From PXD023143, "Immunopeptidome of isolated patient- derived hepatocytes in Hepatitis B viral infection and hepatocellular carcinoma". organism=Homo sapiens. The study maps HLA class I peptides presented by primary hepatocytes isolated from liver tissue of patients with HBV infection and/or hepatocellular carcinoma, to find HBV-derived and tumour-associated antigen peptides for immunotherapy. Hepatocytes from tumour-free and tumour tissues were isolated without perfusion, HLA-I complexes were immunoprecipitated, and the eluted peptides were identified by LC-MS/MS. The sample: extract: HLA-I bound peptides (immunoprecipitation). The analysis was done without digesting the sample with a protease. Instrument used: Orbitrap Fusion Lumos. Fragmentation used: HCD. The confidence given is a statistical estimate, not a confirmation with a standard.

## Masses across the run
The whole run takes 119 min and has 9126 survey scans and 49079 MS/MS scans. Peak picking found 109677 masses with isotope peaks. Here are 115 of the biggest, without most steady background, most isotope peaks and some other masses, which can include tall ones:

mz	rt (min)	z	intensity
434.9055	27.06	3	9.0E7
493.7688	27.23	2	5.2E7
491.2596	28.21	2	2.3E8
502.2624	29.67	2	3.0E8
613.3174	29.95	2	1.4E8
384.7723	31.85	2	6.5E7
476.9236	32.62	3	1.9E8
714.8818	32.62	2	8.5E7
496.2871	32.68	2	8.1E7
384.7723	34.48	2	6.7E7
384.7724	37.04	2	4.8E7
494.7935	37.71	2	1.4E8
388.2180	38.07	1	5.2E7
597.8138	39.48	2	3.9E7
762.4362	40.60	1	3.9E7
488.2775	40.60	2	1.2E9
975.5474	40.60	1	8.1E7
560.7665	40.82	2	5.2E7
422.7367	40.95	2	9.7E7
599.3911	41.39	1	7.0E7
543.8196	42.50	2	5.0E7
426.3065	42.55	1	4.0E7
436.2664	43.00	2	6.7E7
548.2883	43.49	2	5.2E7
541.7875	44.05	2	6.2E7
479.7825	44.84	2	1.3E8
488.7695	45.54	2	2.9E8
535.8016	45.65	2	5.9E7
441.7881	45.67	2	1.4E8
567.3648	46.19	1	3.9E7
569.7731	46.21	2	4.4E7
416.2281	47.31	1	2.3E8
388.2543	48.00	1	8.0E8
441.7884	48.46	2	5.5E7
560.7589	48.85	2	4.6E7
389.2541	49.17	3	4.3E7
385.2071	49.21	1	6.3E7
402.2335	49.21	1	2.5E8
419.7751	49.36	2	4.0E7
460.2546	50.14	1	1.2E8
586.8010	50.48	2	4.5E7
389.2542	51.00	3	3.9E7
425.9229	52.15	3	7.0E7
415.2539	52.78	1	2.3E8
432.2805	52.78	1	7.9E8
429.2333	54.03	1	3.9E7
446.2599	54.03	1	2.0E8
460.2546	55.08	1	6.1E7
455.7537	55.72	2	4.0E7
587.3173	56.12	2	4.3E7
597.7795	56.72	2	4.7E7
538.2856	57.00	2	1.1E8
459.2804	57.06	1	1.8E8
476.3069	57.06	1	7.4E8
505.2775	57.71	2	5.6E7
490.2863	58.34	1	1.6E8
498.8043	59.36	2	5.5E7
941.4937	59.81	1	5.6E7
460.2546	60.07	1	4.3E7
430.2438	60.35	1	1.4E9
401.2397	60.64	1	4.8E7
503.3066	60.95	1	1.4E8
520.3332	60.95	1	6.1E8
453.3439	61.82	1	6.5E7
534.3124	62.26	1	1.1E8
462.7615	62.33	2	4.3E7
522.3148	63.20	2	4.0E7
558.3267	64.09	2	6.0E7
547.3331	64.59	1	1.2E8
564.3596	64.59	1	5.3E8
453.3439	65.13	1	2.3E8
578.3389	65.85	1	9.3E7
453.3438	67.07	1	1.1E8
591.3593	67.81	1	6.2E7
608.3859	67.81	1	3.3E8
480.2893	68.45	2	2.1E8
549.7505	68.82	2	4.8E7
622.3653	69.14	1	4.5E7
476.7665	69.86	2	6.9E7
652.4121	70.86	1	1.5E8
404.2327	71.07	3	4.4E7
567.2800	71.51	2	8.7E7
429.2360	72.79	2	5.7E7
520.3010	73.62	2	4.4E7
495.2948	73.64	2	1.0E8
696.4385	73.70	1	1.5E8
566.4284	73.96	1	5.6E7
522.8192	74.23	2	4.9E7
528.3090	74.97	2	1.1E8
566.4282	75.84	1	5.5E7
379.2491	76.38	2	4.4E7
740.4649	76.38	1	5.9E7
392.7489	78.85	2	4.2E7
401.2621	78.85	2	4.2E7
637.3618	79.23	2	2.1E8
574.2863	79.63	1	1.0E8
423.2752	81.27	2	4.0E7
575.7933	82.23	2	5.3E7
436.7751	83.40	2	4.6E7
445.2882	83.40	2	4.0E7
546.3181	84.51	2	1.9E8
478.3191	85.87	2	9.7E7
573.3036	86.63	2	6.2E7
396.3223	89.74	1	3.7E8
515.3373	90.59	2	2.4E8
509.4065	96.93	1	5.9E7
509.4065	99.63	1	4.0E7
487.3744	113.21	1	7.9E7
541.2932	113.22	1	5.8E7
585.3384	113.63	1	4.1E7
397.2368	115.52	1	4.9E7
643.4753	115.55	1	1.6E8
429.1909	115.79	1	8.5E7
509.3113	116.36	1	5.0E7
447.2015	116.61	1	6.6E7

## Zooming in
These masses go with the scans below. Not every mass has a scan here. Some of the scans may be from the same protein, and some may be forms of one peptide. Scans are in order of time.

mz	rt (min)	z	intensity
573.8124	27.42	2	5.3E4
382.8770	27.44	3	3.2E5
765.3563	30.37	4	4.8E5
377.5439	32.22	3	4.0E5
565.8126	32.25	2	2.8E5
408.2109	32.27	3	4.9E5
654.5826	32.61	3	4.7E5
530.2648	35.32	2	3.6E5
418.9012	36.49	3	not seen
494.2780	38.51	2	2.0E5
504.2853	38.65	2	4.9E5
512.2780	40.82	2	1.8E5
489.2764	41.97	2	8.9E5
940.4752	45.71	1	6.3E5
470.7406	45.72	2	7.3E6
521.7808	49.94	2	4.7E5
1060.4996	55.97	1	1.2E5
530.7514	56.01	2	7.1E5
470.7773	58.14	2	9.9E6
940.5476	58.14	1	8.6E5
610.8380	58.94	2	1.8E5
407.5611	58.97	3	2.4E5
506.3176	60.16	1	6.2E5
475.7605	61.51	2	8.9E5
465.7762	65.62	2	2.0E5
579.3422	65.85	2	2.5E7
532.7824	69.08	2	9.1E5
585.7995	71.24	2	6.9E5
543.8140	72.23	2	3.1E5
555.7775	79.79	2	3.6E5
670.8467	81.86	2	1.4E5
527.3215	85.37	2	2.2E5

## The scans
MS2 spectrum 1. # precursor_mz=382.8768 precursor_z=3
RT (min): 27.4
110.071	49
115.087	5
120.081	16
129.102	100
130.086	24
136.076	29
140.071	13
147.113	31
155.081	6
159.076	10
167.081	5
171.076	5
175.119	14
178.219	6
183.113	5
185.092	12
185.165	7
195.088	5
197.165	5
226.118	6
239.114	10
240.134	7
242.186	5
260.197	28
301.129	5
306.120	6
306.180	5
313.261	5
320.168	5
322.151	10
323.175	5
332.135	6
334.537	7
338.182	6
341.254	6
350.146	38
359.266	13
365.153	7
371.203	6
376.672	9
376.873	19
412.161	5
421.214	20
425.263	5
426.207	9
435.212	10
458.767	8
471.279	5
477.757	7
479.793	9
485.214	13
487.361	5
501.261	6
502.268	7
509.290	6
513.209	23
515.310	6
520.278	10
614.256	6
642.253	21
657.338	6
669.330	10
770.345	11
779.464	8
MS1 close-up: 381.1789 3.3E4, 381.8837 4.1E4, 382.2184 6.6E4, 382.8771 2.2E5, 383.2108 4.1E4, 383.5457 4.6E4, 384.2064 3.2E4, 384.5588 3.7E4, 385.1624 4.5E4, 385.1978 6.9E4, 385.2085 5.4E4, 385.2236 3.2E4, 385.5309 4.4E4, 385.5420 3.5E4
Peak assignments: 147.113 is y1, 260.197 is y2, 359.266 is y3, 487.361 is y4, 779.464 is y6, 458.767 is y7²⁺, 306.180 is y7³⁺, 509.290 is y8²⁺, 129.102 is y1-H2O, 130.086 is y1-NH3, 242.186 is y2-H2O, 341.254 is y3-H2O, 350.146 is b3-H2O, 513.209 is b4-H2O, 642.253 is b5-H2O, 770.345 is b6-H2O, 435.212 is b7-H2O²⁺, 376.873 is precursor-H2O³⁺, 239.114 is int TH, 301.129 is int HY, 520.278 is int YEKV, 110.071 is Imm-H, 136.076 is Imm-Y
Assignment: ETHYEKVLK 99%
From: Golgin subfamily A member 7 (GOLGA7, Q7Z5G4) (or a close relative)

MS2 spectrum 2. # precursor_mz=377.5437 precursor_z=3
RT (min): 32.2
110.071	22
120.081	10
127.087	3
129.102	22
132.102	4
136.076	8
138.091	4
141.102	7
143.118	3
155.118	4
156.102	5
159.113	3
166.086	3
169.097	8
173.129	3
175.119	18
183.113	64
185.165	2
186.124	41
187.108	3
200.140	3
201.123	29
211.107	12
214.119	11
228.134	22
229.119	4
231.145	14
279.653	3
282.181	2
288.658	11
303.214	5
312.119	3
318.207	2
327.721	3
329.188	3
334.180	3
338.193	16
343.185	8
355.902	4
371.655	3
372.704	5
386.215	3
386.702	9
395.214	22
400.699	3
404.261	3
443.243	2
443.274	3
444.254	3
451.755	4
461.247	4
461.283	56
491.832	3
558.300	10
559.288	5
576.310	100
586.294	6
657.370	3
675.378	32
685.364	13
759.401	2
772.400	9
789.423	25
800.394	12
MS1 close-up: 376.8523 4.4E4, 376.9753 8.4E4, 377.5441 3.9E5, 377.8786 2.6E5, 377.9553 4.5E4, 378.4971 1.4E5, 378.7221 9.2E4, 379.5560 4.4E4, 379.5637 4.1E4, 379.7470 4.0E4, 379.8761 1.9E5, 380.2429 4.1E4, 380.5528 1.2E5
Peak assignments: 175.119 is y1, 303.214 is y2, 404.261 is y3, 461.283 is y4, 231.145 is y4²⁺, 576.310 is y5, 288.658 is y5²⁺, 675.378 is y6, 338.193 is y6²⁺, 789.423 is y7, 395.214 is y7²⁺, 451.755 is y8²⁺, 229.119 is b2, 443.274 is y4-H2O, 444.254 is y4-NH3, 558.300 is y5-H2O, 559.288 is y5-NH3, 279.653 is y5-H2O²⁺, 657.370 is y6-H2O, 329.188 is y6-H2O²⁺, 772.400 is y7-NH3, 386.702 is y7-NH3²⁺, 443.243 is y8-NH3²⁺, 211.107 is b2-H2O, 201.123 is a2, 186.124 is int NV-CO, 200.140 is int IN-CO, 214.119 is int NV, 228.134 is int IN
Assignment: EVINVDGTKR 99%
From: Low-density lipoprotein receptor-related protein 5 (LRP5, O75197)

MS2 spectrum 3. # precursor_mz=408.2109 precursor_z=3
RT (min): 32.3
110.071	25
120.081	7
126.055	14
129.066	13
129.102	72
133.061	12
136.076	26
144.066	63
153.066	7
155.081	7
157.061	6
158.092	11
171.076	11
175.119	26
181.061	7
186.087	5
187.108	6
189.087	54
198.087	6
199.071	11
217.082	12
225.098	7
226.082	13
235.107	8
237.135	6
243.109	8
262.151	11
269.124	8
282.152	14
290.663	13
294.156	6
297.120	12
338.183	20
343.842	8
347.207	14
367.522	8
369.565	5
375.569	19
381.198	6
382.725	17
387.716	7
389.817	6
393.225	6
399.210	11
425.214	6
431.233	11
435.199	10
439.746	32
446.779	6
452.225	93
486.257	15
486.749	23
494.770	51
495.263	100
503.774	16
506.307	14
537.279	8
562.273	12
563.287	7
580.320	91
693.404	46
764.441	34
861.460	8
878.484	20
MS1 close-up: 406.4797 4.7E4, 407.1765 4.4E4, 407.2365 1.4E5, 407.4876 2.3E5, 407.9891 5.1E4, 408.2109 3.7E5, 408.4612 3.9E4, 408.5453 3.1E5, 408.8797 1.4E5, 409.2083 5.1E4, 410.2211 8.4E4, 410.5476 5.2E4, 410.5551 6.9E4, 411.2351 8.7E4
Peak assignments: 175.119 is y1, 338.183 is y2, 452.225 is y3, 580.320 is y4, 290.663 is y4²⁺, 693.404 is y5, 347.207 is y5²⁺, 764.441 is y6, 382.725 is y6²⁺, 878.484 is y7, 439.746 is y7²⁺, 503.774 is y8²⁺, 217.082 is b2, 158.092 is y1-NH3, 435.199 is y3-NH3, 282.152 is y4-NH3²⁺, 861.460 is y7-NH3, 431.233 is y7-NH3²⁺, 495.263 is y8-NH3²⁺, 199.071 is b2-H2O, 189.087 is a2, 186.087 is int NA, 243.109 is int QN, 136.076 is Imm-Y
Assignment: DTQNALKNYR 99%
From: Trafficking protein particle complex subunit 11 (TRAPPC11, Q7Z392)

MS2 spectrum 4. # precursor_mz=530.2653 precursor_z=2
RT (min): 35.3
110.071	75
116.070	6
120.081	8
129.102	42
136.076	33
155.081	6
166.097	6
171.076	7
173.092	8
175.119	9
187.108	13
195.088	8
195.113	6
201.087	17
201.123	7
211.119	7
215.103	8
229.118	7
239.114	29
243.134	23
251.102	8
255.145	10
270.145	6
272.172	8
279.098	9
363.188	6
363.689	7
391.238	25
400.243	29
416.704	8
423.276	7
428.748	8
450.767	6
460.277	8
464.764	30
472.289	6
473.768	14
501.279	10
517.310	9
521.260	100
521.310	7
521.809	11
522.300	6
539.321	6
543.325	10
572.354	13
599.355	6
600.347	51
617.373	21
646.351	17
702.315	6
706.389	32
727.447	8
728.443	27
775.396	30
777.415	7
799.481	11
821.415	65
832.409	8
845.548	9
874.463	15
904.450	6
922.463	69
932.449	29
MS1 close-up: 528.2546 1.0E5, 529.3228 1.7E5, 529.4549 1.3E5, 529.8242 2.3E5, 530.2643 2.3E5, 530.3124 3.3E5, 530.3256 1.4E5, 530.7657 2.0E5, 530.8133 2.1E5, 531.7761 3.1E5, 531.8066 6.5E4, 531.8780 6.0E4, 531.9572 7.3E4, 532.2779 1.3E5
Peak assignments: 175.119 is y1, 272.172 is y2, 472.289 is y4, 543.325 is y5, 706.389 is y6, 821.415 is y7, 922.463 is y8, 239.114 is b2, 255.145 is y2-NH3, 904.450 is y8-H2O, 211.119 is a2, 521.260 is precursor-H2O²⁺, 201.123 is int SI, 251.102 is int DY-CO, 279.098 is int DY, 110.071 is Imm-H, 136.076 is Imm-Y
Assignment: HTDYASIPR 99%
From: Potassium channel subfamily K member 6 (KCNK6, Q9Y257)

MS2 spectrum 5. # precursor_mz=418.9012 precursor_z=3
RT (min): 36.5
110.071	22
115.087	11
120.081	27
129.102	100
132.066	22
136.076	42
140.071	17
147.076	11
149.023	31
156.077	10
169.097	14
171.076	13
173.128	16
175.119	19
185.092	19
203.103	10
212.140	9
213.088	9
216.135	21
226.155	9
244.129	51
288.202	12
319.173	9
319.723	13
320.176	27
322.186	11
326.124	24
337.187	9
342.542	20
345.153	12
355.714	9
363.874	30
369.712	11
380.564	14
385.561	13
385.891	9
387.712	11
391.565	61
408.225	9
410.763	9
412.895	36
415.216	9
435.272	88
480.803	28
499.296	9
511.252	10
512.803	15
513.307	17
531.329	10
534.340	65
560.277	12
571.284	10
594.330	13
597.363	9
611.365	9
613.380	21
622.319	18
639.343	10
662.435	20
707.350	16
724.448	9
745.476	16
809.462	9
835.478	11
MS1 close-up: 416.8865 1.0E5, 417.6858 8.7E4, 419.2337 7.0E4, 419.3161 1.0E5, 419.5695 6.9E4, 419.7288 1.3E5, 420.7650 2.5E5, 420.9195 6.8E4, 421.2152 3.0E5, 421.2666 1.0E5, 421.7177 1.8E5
Peak assignments: 322.186 is y2, 435.272 is y3, 534.340 is y4, 662.435 is y5, 512.803 is y8²⁺, 745.476 is y6-CH4SO, 480.803 is y8-CH4SO²⁺, 213.088 is b2-H2O, 203.103 is a2, 412.895 is precursor-H2O³⁺, 120.081 is Imm-F, 513.307 is y8²⁺+i
Assignment: ETSKM[+15.9949]KVLRF 99%
From: Melanoma-associated antigen D1 (MAGED1, Q9Y5V3)

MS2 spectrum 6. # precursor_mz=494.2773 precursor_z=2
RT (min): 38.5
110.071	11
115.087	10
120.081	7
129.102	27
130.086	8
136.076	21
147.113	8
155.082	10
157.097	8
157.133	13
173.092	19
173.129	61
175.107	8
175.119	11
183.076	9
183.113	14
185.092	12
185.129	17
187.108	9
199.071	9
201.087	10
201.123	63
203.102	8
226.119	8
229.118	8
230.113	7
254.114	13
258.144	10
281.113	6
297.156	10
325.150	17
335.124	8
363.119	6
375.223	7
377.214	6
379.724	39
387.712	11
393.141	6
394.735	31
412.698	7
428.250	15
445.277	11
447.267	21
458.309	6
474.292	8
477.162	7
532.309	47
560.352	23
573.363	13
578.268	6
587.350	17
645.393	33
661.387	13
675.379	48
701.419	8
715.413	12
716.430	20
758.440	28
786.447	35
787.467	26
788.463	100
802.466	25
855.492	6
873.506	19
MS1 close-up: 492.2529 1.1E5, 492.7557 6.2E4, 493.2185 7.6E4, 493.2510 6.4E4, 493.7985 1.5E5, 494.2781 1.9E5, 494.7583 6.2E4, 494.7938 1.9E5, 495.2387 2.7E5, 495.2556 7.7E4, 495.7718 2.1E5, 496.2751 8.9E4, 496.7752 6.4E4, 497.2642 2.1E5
Peak assignments: 147.113 is y1, 445.277 is y4, 532.309 is y5, 645.393 is y6, 716.430 is y7, 787.467 is y8, 201.087 is b2, 129.102 is y1-H2O, 130.086 is y1-NH3, 258.144 is y2-NH3, 428.250 is y4-NH3, 183.076 is b2-H2O, 254.114 is b3-H2O, 325.150 is b4-H2O, 173.092 is a2
Assignment: EAAAISGLQK 99%
From: HEAT repeat-containing protein 5B (HEATR5B, Q9P2D3)

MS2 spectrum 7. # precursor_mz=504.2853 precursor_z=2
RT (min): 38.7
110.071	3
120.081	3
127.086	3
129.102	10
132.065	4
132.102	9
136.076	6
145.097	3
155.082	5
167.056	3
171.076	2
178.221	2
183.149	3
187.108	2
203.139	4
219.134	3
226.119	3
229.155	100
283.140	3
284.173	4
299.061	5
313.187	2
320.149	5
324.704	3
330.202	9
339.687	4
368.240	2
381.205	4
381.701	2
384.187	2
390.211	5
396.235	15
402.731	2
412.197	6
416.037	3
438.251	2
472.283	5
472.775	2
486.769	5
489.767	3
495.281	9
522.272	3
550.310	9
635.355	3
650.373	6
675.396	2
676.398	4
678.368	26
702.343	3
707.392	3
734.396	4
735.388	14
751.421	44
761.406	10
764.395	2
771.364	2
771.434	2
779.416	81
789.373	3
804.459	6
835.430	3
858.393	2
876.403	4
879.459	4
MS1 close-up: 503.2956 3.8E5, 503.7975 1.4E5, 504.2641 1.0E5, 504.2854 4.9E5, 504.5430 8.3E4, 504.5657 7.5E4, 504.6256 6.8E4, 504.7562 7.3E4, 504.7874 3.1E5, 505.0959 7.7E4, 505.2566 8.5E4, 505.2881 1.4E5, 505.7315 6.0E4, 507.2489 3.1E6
Peak assignments: 132.102 is y1, 229.155 is y2, 330.202 is y3, 396.235 is b4, 550.310 is b6, 678.368 is b7, 339.687 is b7²⁺, 779.416 is b8, 390.211 is b8²⁺, 761.406 is b8-H2O, 381.205 is b8-H2O²⁺, 381.701 is b8-NH3²⁺, 368.240 is a4, 650.373 is a7, 751.421 is a8, 495.281 is precursor-H2O²⁺, 127.086 is int PG-CO, 155.082 is int PG, 226.119 is int APG, 283.140 is int PGQ, 384.187 is int PGQT
Assignment: RPAAPGQTPL 90%
From: Proline-rich nuclear receptor coactivator 1 (PNRC1, Q12796)
Probably co-isolated: ATAELIM[+15.9949]SR [z=2] - 522.272 is y4, 635.355 is y5, 764.395 is y6, 835.430 is y7

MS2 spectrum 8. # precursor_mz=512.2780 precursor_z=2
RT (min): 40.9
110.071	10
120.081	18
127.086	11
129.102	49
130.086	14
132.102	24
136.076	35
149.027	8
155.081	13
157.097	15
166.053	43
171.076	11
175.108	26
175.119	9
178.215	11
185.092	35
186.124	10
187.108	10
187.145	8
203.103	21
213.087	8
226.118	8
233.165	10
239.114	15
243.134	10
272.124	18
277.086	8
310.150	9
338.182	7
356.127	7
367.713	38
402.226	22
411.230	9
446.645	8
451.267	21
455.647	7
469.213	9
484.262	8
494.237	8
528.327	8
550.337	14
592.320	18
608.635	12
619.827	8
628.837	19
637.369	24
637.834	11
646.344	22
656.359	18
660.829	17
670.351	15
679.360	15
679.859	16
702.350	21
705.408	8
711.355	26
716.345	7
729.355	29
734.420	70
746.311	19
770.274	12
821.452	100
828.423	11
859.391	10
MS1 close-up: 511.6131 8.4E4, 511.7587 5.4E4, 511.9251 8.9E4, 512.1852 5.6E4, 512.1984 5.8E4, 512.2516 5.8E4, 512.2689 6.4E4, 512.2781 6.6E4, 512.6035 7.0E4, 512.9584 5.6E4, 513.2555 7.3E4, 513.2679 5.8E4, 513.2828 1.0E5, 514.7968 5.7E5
Peak assignments: 175.119 is y1, 338.182 is y2, 451.267 is y3, 550.337 is y4, 637.369 is y5, 734.420 is y6, 367.713 is y6²⁺, 821.452 is y7, 411.230 is y7²⁺, 203.103 is b2, 402.226 is y7-H2O²⁺, 185.092 is b2-H2O, 272.124 is b3-H2O, 175.108 is a2, 136.076 is Imm-Y
Assignment: TTSPSVIYR 99%
From: Rab-3A-interacting protein (RAB3IP, Q96QF0)

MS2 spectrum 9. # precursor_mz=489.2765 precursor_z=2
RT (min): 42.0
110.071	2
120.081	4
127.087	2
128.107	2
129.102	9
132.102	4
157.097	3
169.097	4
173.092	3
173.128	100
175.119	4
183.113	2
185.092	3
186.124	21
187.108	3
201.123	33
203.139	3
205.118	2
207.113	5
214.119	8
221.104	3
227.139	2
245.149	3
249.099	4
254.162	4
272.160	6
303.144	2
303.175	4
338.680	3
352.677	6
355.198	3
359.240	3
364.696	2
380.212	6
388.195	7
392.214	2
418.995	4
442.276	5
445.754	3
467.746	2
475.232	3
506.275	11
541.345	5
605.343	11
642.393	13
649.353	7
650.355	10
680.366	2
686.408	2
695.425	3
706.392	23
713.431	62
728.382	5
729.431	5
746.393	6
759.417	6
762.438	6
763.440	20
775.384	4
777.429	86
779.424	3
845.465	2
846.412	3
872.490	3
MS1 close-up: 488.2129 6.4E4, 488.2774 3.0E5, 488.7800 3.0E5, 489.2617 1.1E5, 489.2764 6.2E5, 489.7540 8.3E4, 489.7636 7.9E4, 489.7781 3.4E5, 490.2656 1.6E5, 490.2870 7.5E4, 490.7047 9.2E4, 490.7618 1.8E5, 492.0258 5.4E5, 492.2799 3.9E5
Peak assignments: 175.119 is y1, 359.240 is y3, 506.275 is y4, 605.343 is y5, 303.175 is y5²⁺, 706.392 is y6, 777.429 is y7, 201.123 is b2, 272.160 is b3, 442.276 is y4-CH4SO, 541.345 is y5-CH4SO, 642.393 is y6-CH4SO, 713.431 is y7-CH4SO, 759.417 is y7-H2O, 380.212 is y7-H2O²⁺, 183.113 is b2-H2O, 355.198 is b4-H2O, 173.128 is a2, 173.092 is int AT
Assignment: TVATVM[+15.9949]ALR 99%
From: Alanine--tRNA ligase, cytoplasmic (AARS1, P49588)

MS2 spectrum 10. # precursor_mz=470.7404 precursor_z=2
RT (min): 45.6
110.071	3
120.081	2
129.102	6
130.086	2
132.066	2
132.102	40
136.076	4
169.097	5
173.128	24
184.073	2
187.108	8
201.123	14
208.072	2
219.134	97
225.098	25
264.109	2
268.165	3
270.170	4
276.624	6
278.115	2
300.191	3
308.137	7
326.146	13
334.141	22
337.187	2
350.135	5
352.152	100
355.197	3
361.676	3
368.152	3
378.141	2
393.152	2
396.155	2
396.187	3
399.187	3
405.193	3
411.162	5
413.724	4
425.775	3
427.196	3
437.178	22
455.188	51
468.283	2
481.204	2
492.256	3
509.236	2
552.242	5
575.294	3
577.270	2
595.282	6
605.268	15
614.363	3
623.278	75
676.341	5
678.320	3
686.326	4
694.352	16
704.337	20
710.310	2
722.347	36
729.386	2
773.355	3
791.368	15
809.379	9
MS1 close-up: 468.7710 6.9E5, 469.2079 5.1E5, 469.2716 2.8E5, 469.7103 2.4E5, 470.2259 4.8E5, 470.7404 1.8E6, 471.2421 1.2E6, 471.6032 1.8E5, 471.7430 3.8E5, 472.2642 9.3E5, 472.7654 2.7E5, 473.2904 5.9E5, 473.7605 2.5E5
Peak assignments: 132.102 is y1, 219.134 is y2, 225.098 is b2, 326.146 is b3, 455.188 is b4, 552.242 is b5, 276.624 is b5²⁺, 623.278 is b6, 722.347 is b7, 361.676 is b7²⁺, 809.379 is b8, 405.193 is b8²⁺, 201.123 is y2-H2O, 300.191 is y3-H2O, 468.283 is y5-H2O, 308.137 is b3-H2O, 437.178 is b4-H2O, 605.268 is b6-H2O, 704.337 is b7-H2O, 791.368 is b8-H2O, 396.187 is b8-H2O²⁺, 427.196 is a4, 595.282 is a6, 694.352 is a7, 169.097 is int PA, 187.108 is int VS, 268.165 is int PAV, 355.197 is int PAVS, 399.187 is int TEPA, 110.071 is Imm-H
Assignment: SHTEPAVSL 99%
From: Cysteine dioxygenase type 1 (CDO1, Q16878)

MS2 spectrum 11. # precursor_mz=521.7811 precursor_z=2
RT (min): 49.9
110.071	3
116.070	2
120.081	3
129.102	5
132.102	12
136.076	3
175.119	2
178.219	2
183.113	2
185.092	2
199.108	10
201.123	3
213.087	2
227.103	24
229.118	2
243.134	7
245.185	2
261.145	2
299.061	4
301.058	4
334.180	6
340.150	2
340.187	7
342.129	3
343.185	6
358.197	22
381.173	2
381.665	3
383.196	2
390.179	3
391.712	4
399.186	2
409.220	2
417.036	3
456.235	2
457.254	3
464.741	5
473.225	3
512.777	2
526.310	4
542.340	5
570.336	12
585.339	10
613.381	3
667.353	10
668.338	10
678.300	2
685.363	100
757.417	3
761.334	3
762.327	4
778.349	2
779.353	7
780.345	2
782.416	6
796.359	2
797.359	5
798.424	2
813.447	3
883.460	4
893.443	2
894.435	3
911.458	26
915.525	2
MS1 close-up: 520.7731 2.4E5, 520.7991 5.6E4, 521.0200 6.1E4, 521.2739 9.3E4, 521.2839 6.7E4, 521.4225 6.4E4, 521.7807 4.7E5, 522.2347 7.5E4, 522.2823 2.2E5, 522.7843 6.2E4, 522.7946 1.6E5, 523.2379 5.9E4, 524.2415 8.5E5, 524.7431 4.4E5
Peak assignments: 132.102 is y1, 261.145 is y2, 358.197 is y3, 473.225 is y4, 457.254 is b4, 570.336 is b5, 685.363 is b6, 343.185 is b6²⁺, 782.416 is b7, 391.712 is b7²⁺, 911.458 is b8, 456.235 is b8²⁺, 243.134 is y2-H2O, 340.187 is y3-H2O, 667.353 is b6-H2O, 668.338 is b6-NH3, 334.180 is b6-H2O²⁺, 383.196 is b7-NH3²⁺, 893.443 is b8-H2O, 894.435 is b8-NH3, 542.340 is a5, 883.460 is a8, 512.777 is precursor-H2O²⁺, 185.092 is int DP-CO, 199.108 is int PE-CO, 201.123 is int ID-CO, 213.087 is int DP, 227.103 is int PE, 229.118 is int ID, 342.129 is int DPE
Assignment: QRATIDPEL 99%
From: Muskelin (MKLN1, Q9UL63)

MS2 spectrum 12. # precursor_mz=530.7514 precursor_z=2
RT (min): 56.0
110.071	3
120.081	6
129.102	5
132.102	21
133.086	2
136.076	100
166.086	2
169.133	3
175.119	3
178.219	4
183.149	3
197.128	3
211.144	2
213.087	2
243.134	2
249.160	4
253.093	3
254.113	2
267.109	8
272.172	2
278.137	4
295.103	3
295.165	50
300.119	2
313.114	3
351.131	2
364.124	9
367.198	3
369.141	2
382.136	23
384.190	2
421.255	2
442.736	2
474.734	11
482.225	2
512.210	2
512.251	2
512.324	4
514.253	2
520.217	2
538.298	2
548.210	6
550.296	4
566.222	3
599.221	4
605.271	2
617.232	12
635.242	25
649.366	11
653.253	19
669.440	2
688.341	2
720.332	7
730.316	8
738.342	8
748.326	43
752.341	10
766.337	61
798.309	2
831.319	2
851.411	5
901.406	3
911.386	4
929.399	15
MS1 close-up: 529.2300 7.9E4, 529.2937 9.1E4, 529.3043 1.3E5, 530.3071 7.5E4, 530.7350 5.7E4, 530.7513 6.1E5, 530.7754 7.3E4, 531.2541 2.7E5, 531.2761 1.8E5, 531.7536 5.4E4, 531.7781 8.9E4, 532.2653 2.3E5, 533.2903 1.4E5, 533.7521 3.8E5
Peak assignments: 132.102 is y1, 295.165 is y2, 267.109 is b2, 382.136 is b3, 566.222 is b5, 653.253 is b6, 766.337 is b7, 929.399 is b8, 364.124 is b3-H2O, 548.210 is b5-H2O, 635.242 is b6-H2O, 748.326 is b7-H2O, 911.386 is b8-H2O, 738.342 is a7, 901.406 is a8, 213.087 is int DP, 253.093 is int HD, 300.119 is int DPS, 110.071 is Imm-H, 136.076 is Imm-Y
Assignment: EHDPSSIYL 99%
From: HEAT repeat-containing protein 5B (HEATR5B, Q9P2D3)

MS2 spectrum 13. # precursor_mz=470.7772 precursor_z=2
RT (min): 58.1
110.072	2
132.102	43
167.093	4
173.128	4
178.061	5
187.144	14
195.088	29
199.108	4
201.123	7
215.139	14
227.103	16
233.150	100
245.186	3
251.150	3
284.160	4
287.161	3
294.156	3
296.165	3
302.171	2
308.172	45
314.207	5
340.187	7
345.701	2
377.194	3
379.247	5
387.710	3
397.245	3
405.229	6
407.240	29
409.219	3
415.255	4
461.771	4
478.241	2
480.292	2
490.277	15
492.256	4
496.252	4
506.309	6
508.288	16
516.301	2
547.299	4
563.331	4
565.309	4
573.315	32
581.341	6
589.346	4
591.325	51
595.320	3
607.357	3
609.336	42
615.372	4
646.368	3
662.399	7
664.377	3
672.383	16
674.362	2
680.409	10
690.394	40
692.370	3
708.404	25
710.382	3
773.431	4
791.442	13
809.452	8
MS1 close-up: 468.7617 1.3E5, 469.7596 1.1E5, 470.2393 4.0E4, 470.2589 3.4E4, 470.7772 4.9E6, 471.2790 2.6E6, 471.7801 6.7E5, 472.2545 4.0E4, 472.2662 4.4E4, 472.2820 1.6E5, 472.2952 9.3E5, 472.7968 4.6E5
Peak assignments: 132.102 is y1, 233.150 is y2, 195.088 is b2, 308.172 is b3, 407.240 is b4, 508.288 is b5, 609.336 is b6, 708.404 is b7, 809.452 is b8, 405.229 is b8²⁺, 215.139 is y2-H2O, 314.207 is y3-H2O, 415.255 is y4-H2O, 516.301 is y5-H2O, 615.372 is y6-H2O, 490.277 is b5-H2O, 591.325 is b6-H2O, 296.165 is b6-H2O²⁺, 690.394 is b7-H2O, 345.701 is b7-H2O²⁺, 791.442 is b8-H2O, 167.093 is a2, 379.247 is a4, 480.292 is a5, 581.341 is a6, 680.409 is a7, 461.771 is precursor-H2O²⁺, 173.128 is int VT-CO, 201.123 is int VT, 251.150 is int HL, 284.160 is int VTT-H2O, 302.171 is int VTT, 110.072 is Imm-H
Assignment: GHLVTTVTL 99%
From: Indolethylamine N-methyltransferase (INMT, O95050)

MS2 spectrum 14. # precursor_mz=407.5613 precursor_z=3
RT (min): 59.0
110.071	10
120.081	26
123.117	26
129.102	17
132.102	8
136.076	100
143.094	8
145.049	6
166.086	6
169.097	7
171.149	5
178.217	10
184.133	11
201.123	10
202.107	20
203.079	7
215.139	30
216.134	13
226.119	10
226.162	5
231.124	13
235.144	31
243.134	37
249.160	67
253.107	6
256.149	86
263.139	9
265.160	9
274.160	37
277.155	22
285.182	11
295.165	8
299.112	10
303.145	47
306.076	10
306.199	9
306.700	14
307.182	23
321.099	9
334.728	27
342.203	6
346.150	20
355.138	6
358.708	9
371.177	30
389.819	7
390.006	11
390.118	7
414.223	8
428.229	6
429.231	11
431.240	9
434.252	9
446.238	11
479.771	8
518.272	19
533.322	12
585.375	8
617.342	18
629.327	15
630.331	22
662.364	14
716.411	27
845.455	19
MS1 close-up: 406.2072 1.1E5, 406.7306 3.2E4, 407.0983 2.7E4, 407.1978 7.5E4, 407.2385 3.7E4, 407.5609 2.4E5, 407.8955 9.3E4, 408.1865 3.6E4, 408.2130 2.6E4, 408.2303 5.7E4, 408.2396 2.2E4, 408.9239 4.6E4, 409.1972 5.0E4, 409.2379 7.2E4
Peak assignments: 166.086 is y1, 303.145 is y2, 431.240 is y3, 518.272 is y4, 617.342 is y5, 716.411 is y6, 358.708 is y6²⁺, 845.455 is y7, 479.771 is y8²⁺, 263.139 is b2, 414.223 is y7-H2O²⁺, 235.144 is a2, 342.203 is int LEV, 110.071 is Imm-H, 120.081 is Imm-F, 136.076 is Imm-Y
Assignment: VYLEVVSKHF 99%
From: Complement C5 (C5, P01031)

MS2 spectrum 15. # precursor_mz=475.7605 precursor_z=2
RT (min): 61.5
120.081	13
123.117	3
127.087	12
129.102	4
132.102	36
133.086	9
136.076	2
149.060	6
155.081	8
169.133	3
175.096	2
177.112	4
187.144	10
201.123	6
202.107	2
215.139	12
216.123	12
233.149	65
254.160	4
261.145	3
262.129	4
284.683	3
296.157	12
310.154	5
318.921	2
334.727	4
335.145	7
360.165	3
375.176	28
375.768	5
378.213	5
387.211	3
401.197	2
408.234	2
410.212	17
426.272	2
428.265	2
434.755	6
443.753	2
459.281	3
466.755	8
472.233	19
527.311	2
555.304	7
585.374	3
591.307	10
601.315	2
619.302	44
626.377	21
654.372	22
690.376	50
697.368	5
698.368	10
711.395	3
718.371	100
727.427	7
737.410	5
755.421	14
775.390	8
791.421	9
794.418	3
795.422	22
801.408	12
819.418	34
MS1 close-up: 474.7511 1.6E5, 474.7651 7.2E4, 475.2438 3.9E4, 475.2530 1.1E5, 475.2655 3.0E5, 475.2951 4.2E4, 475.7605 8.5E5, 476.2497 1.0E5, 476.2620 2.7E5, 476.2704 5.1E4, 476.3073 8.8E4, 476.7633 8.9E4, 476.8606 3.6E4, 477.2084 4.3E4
Peak assignments: 132.102 is y1, 233.149 is y2, 794.418 is y7, 254.160 is b2, 401.197 is b3, 472.233 is b4, 619.302 is b5, 310.154 is b5²⁺, 718.371 is b6, 819.418 is b7, 410.212 is b7²⁺, 215.139 is y2-H2O, 408.234 is b4-CH4SO, 555.304 is b5-CH4SO, 654.372 is b6-CH4SO, 755.421 is b7-CH4SO, 801.408 is b7-H2O, 591.307 is a5, 690.376 is a6, 791.421 is a7, 466.755 is precursor-H2O²⁺, 201.123 is int VT, 120.081 is Imm-F
Assignment: RPM[+15.9949]AFVTL 99%
From: Trafficking protein particle complex subunit 11 (TRAPPC11, Q7Z392)

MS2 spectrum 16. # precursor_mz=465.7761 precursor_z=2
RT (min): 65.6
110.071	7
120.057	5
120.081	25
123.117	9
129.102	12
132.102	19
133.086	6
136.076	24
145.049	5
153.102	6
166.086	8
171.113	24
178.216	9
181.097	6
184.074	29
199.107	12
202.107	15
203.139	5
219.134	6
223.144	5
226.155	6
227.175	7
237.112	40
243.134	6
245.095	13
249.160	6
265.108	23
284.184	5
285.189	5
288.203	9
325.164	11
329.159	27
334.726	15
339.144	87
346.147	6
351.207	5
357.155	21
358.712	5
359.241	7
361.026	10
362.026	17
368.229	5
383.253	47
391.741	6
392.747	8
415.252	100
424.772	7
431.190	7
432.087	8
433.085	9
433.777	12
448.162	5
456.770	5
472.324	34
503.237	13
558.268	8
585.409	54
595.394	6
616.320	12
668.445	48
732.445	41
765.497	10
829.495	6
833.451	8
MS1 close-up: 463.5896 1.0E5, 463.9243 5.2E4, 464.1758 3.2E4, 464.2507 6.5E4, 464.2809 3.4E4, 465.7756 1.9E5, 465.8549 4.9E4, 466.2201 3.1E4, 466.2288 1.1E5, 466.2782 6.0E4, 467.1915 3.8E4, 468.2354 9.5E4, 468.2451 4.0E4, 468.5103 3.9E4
Peak assignments: 132.102 is y1, 203.139 is y2, 359.241 is y3, 472.324 is y4, 585.409 is y5, 732.445 is y6, 829.495 is y7, 415.252 is y7²⁺, 199.107 is b2, 346.147 is b3, 668.445 is y6-CH4SO, 765.497 is y7-CH4SO, 383.253 is y7-CH4SO²⁺, 181.097 is b2-H2O, 171.113 is a2, 433.777 is precursor-CH4SO²⁺, 456.770 is precursor-H2O²⁺
Assignment: TPM[+15.9949]LLRAL 99%
From: NADH dehydrogenase [ubiquinone] iron-sulfur protein 8, mitochondrial (NDUFS8, O00217)

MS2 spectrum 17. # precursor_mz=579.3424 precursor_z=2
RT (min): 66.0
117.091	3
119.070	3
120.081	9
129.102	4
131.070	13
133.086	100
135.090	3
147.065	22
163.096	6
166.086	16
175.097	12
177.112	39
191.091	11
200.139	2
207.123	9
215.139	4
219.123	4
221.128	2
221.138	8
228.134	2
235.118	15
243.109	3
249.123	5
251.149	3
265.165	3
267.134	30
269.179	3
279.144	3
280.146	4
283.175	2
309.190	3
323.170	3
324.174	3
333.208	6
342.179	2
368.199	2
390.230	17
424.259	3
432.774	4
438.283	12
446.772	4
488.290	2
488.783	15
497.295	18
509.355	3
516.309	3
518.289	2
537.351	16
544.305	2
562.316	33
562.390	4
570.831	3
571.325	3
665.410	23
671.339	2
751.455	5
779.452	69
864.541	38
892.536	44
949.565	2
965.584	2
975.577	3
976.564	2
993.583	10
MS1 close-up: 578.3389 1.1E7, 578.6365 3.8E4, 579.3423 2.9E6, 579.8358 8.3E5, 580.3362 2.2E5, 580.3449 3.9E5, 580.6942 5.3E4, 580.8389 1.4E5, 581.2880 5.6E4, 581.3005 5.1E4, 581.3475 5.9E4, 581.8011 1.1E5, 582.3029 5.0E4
Peak assignments: 438.283 is b4, 537.351 is b5, 269.179 is b5²⁺, 665.410 is b6, 333.208 is b6²⁺, 779.452 is b7, 390.230 is b7²⁺, 892.536 is b8, 446.772 is b8²⁺, 993.583 is b9, 497.295 is b9²⁺, 975.577 is b9-H2O, 976.564 is b9-NH3, 488.290 is b9-H2O²⁺, 488.783 is b9-NH3²⁺, 509.355 is a5, 751.455 is a7, 864.541 is a8, 965.584 is a9, 570.831 is precursor-NH3²⁺, 342.179 is int VQN, 120.081 is Imm-F
Assignment: RPAIVQNITF-[-0.9840] 99%
From: Muskelin (MKLN1, Q9UL63)

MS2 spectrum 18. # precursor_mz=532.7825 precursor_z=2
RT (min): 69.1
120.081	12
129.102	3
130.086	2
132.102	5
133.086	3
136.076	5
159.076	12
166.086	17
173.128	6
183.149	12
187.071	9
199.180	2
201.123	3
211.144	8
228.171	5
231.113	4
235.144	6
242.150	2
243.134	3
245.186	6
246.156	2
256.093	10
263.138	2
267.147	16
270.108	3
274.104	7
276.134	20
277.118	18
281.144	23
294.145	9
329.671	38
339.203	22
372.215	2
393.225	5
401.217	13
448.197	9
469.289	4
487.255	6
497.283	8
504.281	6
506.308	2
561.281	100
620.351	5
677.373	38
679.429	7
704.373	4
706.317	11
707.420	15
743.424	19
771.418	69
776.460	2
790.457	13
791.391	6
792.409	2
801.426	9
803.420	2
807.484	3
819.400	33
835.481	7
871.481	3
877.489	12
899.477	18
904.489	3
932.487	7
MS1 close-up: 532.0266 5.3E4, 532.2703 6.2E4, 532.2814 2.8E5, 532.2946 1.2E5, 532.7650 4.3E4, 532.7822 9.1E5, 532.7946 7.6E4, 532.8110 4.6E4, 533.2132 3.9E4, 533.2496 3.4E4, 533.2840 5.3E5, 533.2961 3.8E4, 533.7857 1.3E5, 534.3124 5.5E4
Peak assignments: 166.086 is y1, 294.145 is y2, 504.281 is y4, 448.197 is b4, 561.281 is b5, 281.144 is b5²⁺, 329.671 is b6²⁺, 771.418 is b7, 899.477 is b8, 276.134 is y2-H2O, 277.118 is y2-NH3, 487.255 is y4-NH3, 497.283 is b5-CH4SO, 707.420 is b7-CH4SO, 835.481 is b8-CH4SO, 743.424 is a7, 871.481 is a8, 183.149 is int LP-CO, 211.144 is int LP, 242.150 is int LQ, 339.203 is int PLQ, 120.081 is Imm-F
Assignment: RSM[+15.9949]GLPLQF 95%
From: Trimethylguanosine synthase (TGS1, Q96RS0)

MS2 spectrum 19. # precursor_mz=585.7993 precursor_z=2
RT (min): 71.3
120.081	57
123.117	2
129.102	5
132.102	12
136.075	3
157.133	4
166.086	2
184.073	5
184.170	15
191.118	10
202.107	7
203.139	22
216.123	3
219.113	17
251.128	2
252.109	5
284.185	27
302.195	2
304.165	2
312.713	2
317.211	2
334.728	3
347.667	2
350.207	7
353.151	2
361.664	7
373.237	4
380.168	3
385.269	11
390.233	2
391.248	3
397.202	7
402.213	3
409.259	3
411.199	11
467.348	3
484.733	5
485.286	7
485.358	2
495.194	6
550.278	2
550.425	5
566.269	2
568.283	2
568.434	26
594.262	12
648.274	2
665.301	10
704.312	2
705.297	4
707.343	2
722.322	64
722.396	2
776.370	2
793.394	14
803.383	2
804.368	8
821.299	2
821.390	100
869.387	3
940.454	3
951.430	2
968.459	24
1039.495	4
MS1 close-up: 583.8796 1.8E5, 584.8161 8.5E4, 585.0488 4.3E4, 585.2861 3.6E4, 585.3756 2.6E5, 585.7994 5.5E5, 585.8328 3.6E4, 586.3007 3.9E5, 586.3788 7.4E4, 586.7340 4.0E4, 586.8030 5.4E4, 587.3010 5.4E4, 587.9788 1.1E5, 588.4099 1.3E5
Peak assignments: 132.102 is y1, 203.139 is y2, 350.207 is y3, 252.109 is b2, 380.168 is b3, 495.194 is b4, 594.262 is b5, 665.301 is b6, 722.322 is b7, 361.664 is b7²⁺, 821.390 is b8, 411.199 is b8²⁺, 968.459 is b9, 484.733 is b9²⁺, 1039.495 is b10, 648.274 is b6-NH3, 704.312 is b7-H2O, 705.297 is b7-NH3, 353.151 is b7-NH3²⁺, 803.383 is b8-H2O, 804.368 is b8-NH3, 951.430 is b9-NH3, 566.269 is a5, 793.394 is a8, 191.118 is int FA-CO, 219.113 is int FA, 304.165 is int GVF, 120.081 is Imm-F
Assignment: NHQDVAGVFAL 99%
From: Lysophospholipase-like protein 1 (LYPLAL1, Q5VWZ2)

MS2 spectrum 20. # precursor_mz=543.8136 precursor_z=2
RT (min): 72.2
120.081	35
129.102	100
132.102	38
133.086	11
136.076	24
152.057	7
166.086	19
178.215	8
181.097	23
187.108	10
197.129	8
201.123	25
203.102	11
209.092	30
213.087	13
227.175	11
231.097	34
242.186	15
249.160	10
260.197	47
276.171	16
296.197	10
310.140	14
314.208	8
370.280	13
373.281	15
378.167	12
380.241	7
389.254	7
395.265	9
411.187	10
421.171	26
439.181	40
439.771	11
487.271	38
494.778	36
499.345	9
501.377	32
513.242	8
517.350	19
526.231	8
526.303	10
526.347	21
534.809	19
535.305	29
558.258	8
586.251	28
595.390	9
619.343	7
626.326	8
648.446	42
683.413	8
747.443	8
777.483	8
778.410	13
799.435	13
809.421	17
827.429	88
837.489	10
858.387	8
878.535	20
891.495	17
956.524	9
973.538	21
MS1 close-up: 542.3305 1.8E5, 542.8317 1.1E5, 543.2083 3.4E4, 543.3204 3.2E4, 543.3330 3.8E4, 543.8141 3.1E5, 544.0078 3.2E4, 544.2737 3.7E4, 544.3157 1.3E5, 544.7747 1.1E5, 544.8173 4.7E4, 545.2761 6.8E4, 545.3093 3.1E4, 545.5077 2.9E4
Peak assignments: 132.102 is y1, 260.197 is y2, 373.281 is y3, 501.377 is y4, 648.446 is y5, 777.483 is y6, 878.535 is y7, 439.771 is y7²⁺, 209.092 is b2, 310.140 is b3, 439.181 is b4, 586.251 is b5, 827.429 is b7, 242.186 is y2-H2O, 380.241 is y6-H2O²⁺, 421.171 is b4-H2O, 809.421 is b7-H2O, 181.097 is a2, 411.187 is a4, 558.258 is a5, 799.435 is a7, 534.809 is precursor-H2O²⁺, 535.305 is precursor-NH3²⁺, 203.102 is int TE-CO, 213.087 is int TE-H2O, 231.097 is int TE, 276.171 is int FK, 370.280 is int KIK, 378.167 is int TEF, 389.254 is int FKI, 517.350 is int FKIK, 120.081 is Imm-F
Assignment: [-17.0265]-QPTEFKIKL 99%
From: Polymerase delta-interacting protein 3 (POLDIP3, Q9BY77)

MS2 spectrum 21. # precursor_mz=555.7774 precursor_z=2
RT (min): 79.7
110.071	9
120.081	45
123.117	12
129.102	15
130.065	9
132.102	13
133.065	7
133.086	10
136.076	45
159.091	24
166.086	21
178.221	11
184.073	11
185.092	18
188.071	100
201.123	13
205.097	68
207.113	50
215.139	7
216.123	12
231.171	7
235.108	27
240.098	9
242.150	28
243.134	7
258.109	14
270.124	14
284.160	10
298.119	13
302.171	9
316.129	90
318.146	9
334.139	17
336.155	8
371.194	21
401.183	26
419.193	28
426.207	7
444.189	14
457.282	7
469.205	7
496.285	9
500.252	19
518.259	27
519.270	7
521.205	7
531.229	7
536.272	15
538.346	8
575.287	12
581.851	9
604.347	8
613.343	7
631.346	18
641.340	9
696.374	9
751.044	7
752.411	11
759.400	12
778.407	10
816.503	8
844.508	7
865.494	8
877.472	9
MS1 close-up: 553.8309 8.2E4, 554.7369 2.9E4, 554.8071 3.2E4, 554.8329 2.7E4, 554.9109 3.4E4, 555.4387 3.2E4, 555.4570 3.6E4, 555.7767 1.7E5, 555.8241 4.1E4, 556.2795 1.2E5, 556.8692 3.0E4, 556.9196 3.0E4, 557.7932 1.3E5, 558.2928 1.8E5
Peak assignments: 205.097 is y1, 334.139 is y2, 575.287 is y4, 235.108 is b2, 336.155 is b3, 536.272 is b5, 316.129 is y2-H2O, 444.189 is y3-H2O, 318.146 is b3-H2O, 419.193 is b4-H2O, 518.259 is b5-H2O, 631.346 is b6-H2O, 759.400 is b7-H2O, 207.113 is a2, 201.123 is int TV, 240.098 is int QE-H2O, 242.150 is int LQ, 258.109 is int QE, 284.160 is int TTV-H2O, 302.171 is int TTV, 371.194 is int LQE, 136.076 is Imm-Y, 159.091 is Imm-W
Assignment: AYTTVLQEW 90%
From: KN motif and ankyrin repeat domain-containing protein 2 (KANK2, Q63ZY3)

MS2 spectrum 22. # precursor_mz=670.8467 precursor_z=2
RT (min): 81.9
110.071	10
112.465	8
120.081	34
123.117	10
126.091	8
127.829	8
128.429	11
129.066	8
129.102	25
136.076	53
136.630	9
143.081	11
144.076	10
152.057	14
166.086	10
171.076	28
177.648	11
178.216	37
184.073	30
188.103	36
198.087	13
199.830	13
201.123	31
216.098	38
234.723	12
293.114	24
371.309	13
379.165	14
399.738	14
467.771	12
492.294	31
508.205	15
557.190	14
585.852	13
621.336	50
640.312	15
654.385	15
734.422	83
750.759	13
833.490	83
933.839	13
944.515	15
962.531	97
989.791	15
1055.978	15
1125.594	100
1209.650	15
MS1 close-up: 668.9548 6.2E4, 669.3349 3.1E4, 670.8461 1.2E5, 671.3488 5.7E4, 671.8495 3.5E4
Peak assignments: 492.294 is y4, 621.336 is y5, 734.422 is y6, 833.490 is y7, 962.531 is y8, 1125.594 is y9, 216.098 is b2, 379.165 is b3, 508.205 is b4, 944.515 is y8-H2O, 198.087 is b2-H2O, 188.103 is a2, 293.114 is int YE, 120.081 is Imm-F, 136.076 is Imm-Y
Assignment: NTYEVLEFLGR 99%
From: Homeodomain-interacting protein kinase 2 (HIPK2, Q9H2X6)

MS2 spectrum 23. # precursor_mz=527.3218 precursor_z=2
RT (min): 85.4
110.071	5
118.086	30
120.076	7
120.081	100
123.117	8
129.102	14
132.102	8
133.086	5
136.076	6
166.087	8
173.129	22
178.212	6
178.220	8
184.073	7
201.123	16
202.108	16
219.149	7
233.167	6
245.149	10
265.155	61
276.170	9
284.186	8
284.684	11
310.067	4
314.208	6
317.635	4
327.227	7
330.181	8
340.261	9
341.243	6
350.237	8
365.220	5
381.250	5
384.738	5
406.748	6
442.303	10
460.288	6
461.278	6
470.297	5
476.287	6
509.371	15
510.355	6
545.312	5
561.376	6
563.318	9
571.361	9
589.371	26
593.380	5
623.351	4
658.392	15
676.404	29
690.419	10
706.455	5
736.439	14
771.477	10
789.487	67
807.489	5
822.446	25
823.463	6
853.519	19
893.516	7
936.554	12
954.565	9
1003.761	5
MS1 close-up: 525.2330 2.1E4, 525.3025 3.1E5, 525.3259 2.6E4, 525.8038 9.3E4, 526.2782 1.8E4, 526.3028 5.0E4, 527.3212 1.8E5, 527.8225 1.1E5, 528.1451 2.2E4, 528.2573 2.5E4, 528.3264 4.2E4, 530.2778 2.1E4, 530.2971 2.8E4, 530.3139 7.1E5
Peak assignments: 118.086 is y1, 265.155 is y2, 706.455 is y6, 853.519 is y7, 954.565 is y8, 201.123 is b2, 476.287 is b4, 563.318 is b5, 676.404 is b6, 789.487 is b7, 936.554 is b8, 330.181 is b3-H2O, 545.312 is b5-H2O, 658.392 is b6-H2O, 771.477 is b7-H2O, 173.129 is a2, 276.170 is int FK, 314.208 is int SIL, 442.303 is int KSIL, 461.278 is int SILF, 120.081 is Imm-F
Assignment: VTFKSILFV 99%
From: Endoplasmin (HSP90B1, P14625) (or a close relative)

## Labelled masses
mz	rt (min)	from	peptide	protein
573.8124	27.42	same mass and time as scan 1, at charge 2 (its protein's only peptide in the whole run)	ETHYEKVLK	GOLGA7 (or a close relative) (rests on one peptide)
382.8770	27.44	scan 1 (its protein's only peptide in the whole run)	ETHYEKVLK	GOLGA7 (or a close relative) (rests on one peptide)
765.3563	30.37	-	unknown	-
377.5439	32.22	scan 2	EVINVDGTKR	LRP5
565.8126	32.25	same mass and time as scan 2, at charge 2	EVINVDGTKR	LRP5
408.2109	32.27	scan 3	DTQNALKNYR	TRAPPC11
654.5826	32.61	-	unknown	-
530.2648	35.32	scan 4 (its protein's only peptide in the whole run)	HTDYASIPR	KCNK6 (rests on one peptide)
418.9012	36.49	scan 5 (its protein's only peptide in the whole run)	ETSKM[+15.9949]KVLRF	MAGED1 (rests on one peptide)
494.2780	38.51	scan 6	EAAAISGLQK	HEATR5B
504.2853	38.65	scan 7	RPAAPGQTPL	PNRC1
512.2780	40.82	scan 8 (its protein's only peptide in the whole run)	TTSPSVIYR	RAB3IP (rests on one peptide)
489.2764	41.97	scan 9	TVATVM[+15.9949]ALR	AARS1
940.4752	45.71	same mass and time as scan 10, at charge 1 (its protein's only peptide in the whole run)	SHTEPAVSL	CDO1 (rests on one peptide)
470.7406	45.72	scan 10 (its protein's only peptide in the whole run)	SHTEPAVSL	CDO1 (rests on one peptide)
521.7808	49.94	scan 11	QRATIDPEL	MKLN1
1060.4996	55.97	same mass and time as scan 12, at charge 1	EHDPSSIYL	HEATR5B
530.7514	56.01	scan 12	EHDPSSIYL	HEATR5B
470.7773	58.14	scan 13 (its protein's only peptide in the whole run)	GHLVTTVTL	INMT (rests on one peptide)
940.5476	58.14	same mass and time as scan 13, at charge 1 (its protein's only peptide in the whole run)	GHLVTTVTL	INMT (rests on one peptide)
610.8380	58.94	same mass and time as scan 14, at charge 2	VYLEVVSKHF	C5
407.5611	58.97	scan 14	VYLEVVSKHF	C5
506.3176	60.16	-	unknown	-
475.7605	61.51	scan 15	RPM[+15.9949]AFVTL	TRAPPC11
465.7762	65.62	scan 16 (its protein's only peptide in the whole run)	TPM[+15.9949]LLRAL	NDUFS8 (rests on one peptide)
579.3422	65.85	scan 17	RPAIVQNITF-[-0.9840]	MKLN1
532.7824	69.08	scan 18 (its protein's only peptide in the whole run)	RSM[+15.9949]GLPLQF	TGS1 (rests on one peptide)
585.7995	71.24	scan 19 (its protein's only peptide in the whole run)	NHQDVAGVFAL	LYPLAL1 (rests on one peptide)
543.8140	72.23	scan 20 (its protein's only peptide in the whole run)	[-17.0265]-QPTEFKIKL	POLDIP3 (rests on one peptide)
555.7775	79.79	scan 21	AYTTVLQEW	KANK2
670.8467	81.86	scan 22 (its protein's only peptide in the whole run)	NTYEVLEFLGR	HIPK2 (rests on one peptide)
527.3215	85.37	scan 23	VTFKSILFV	HSP90B1 (or a close relative)

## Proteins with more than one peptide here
- Scans 3 and 15: 2 peptides of Trafficking protein particle complex subunit 11 (TRAPPC11, Q7Z392). These scans cover residues 15-22 and 239-248 of its 1133 residues.
- Scans 6 and 12: 2 peptides of HEAT repeat-containing protein 5B (HEATR5B, Q9P2D3). These scans cover residues 754-762 and 1551-1560 of its 2071 residues.
- Scans 11 and 17: 2 peptides of Muskelin (MKLN1, Q9UL63). These scans cover residues 64-73 and 516-524 of its 735 residues.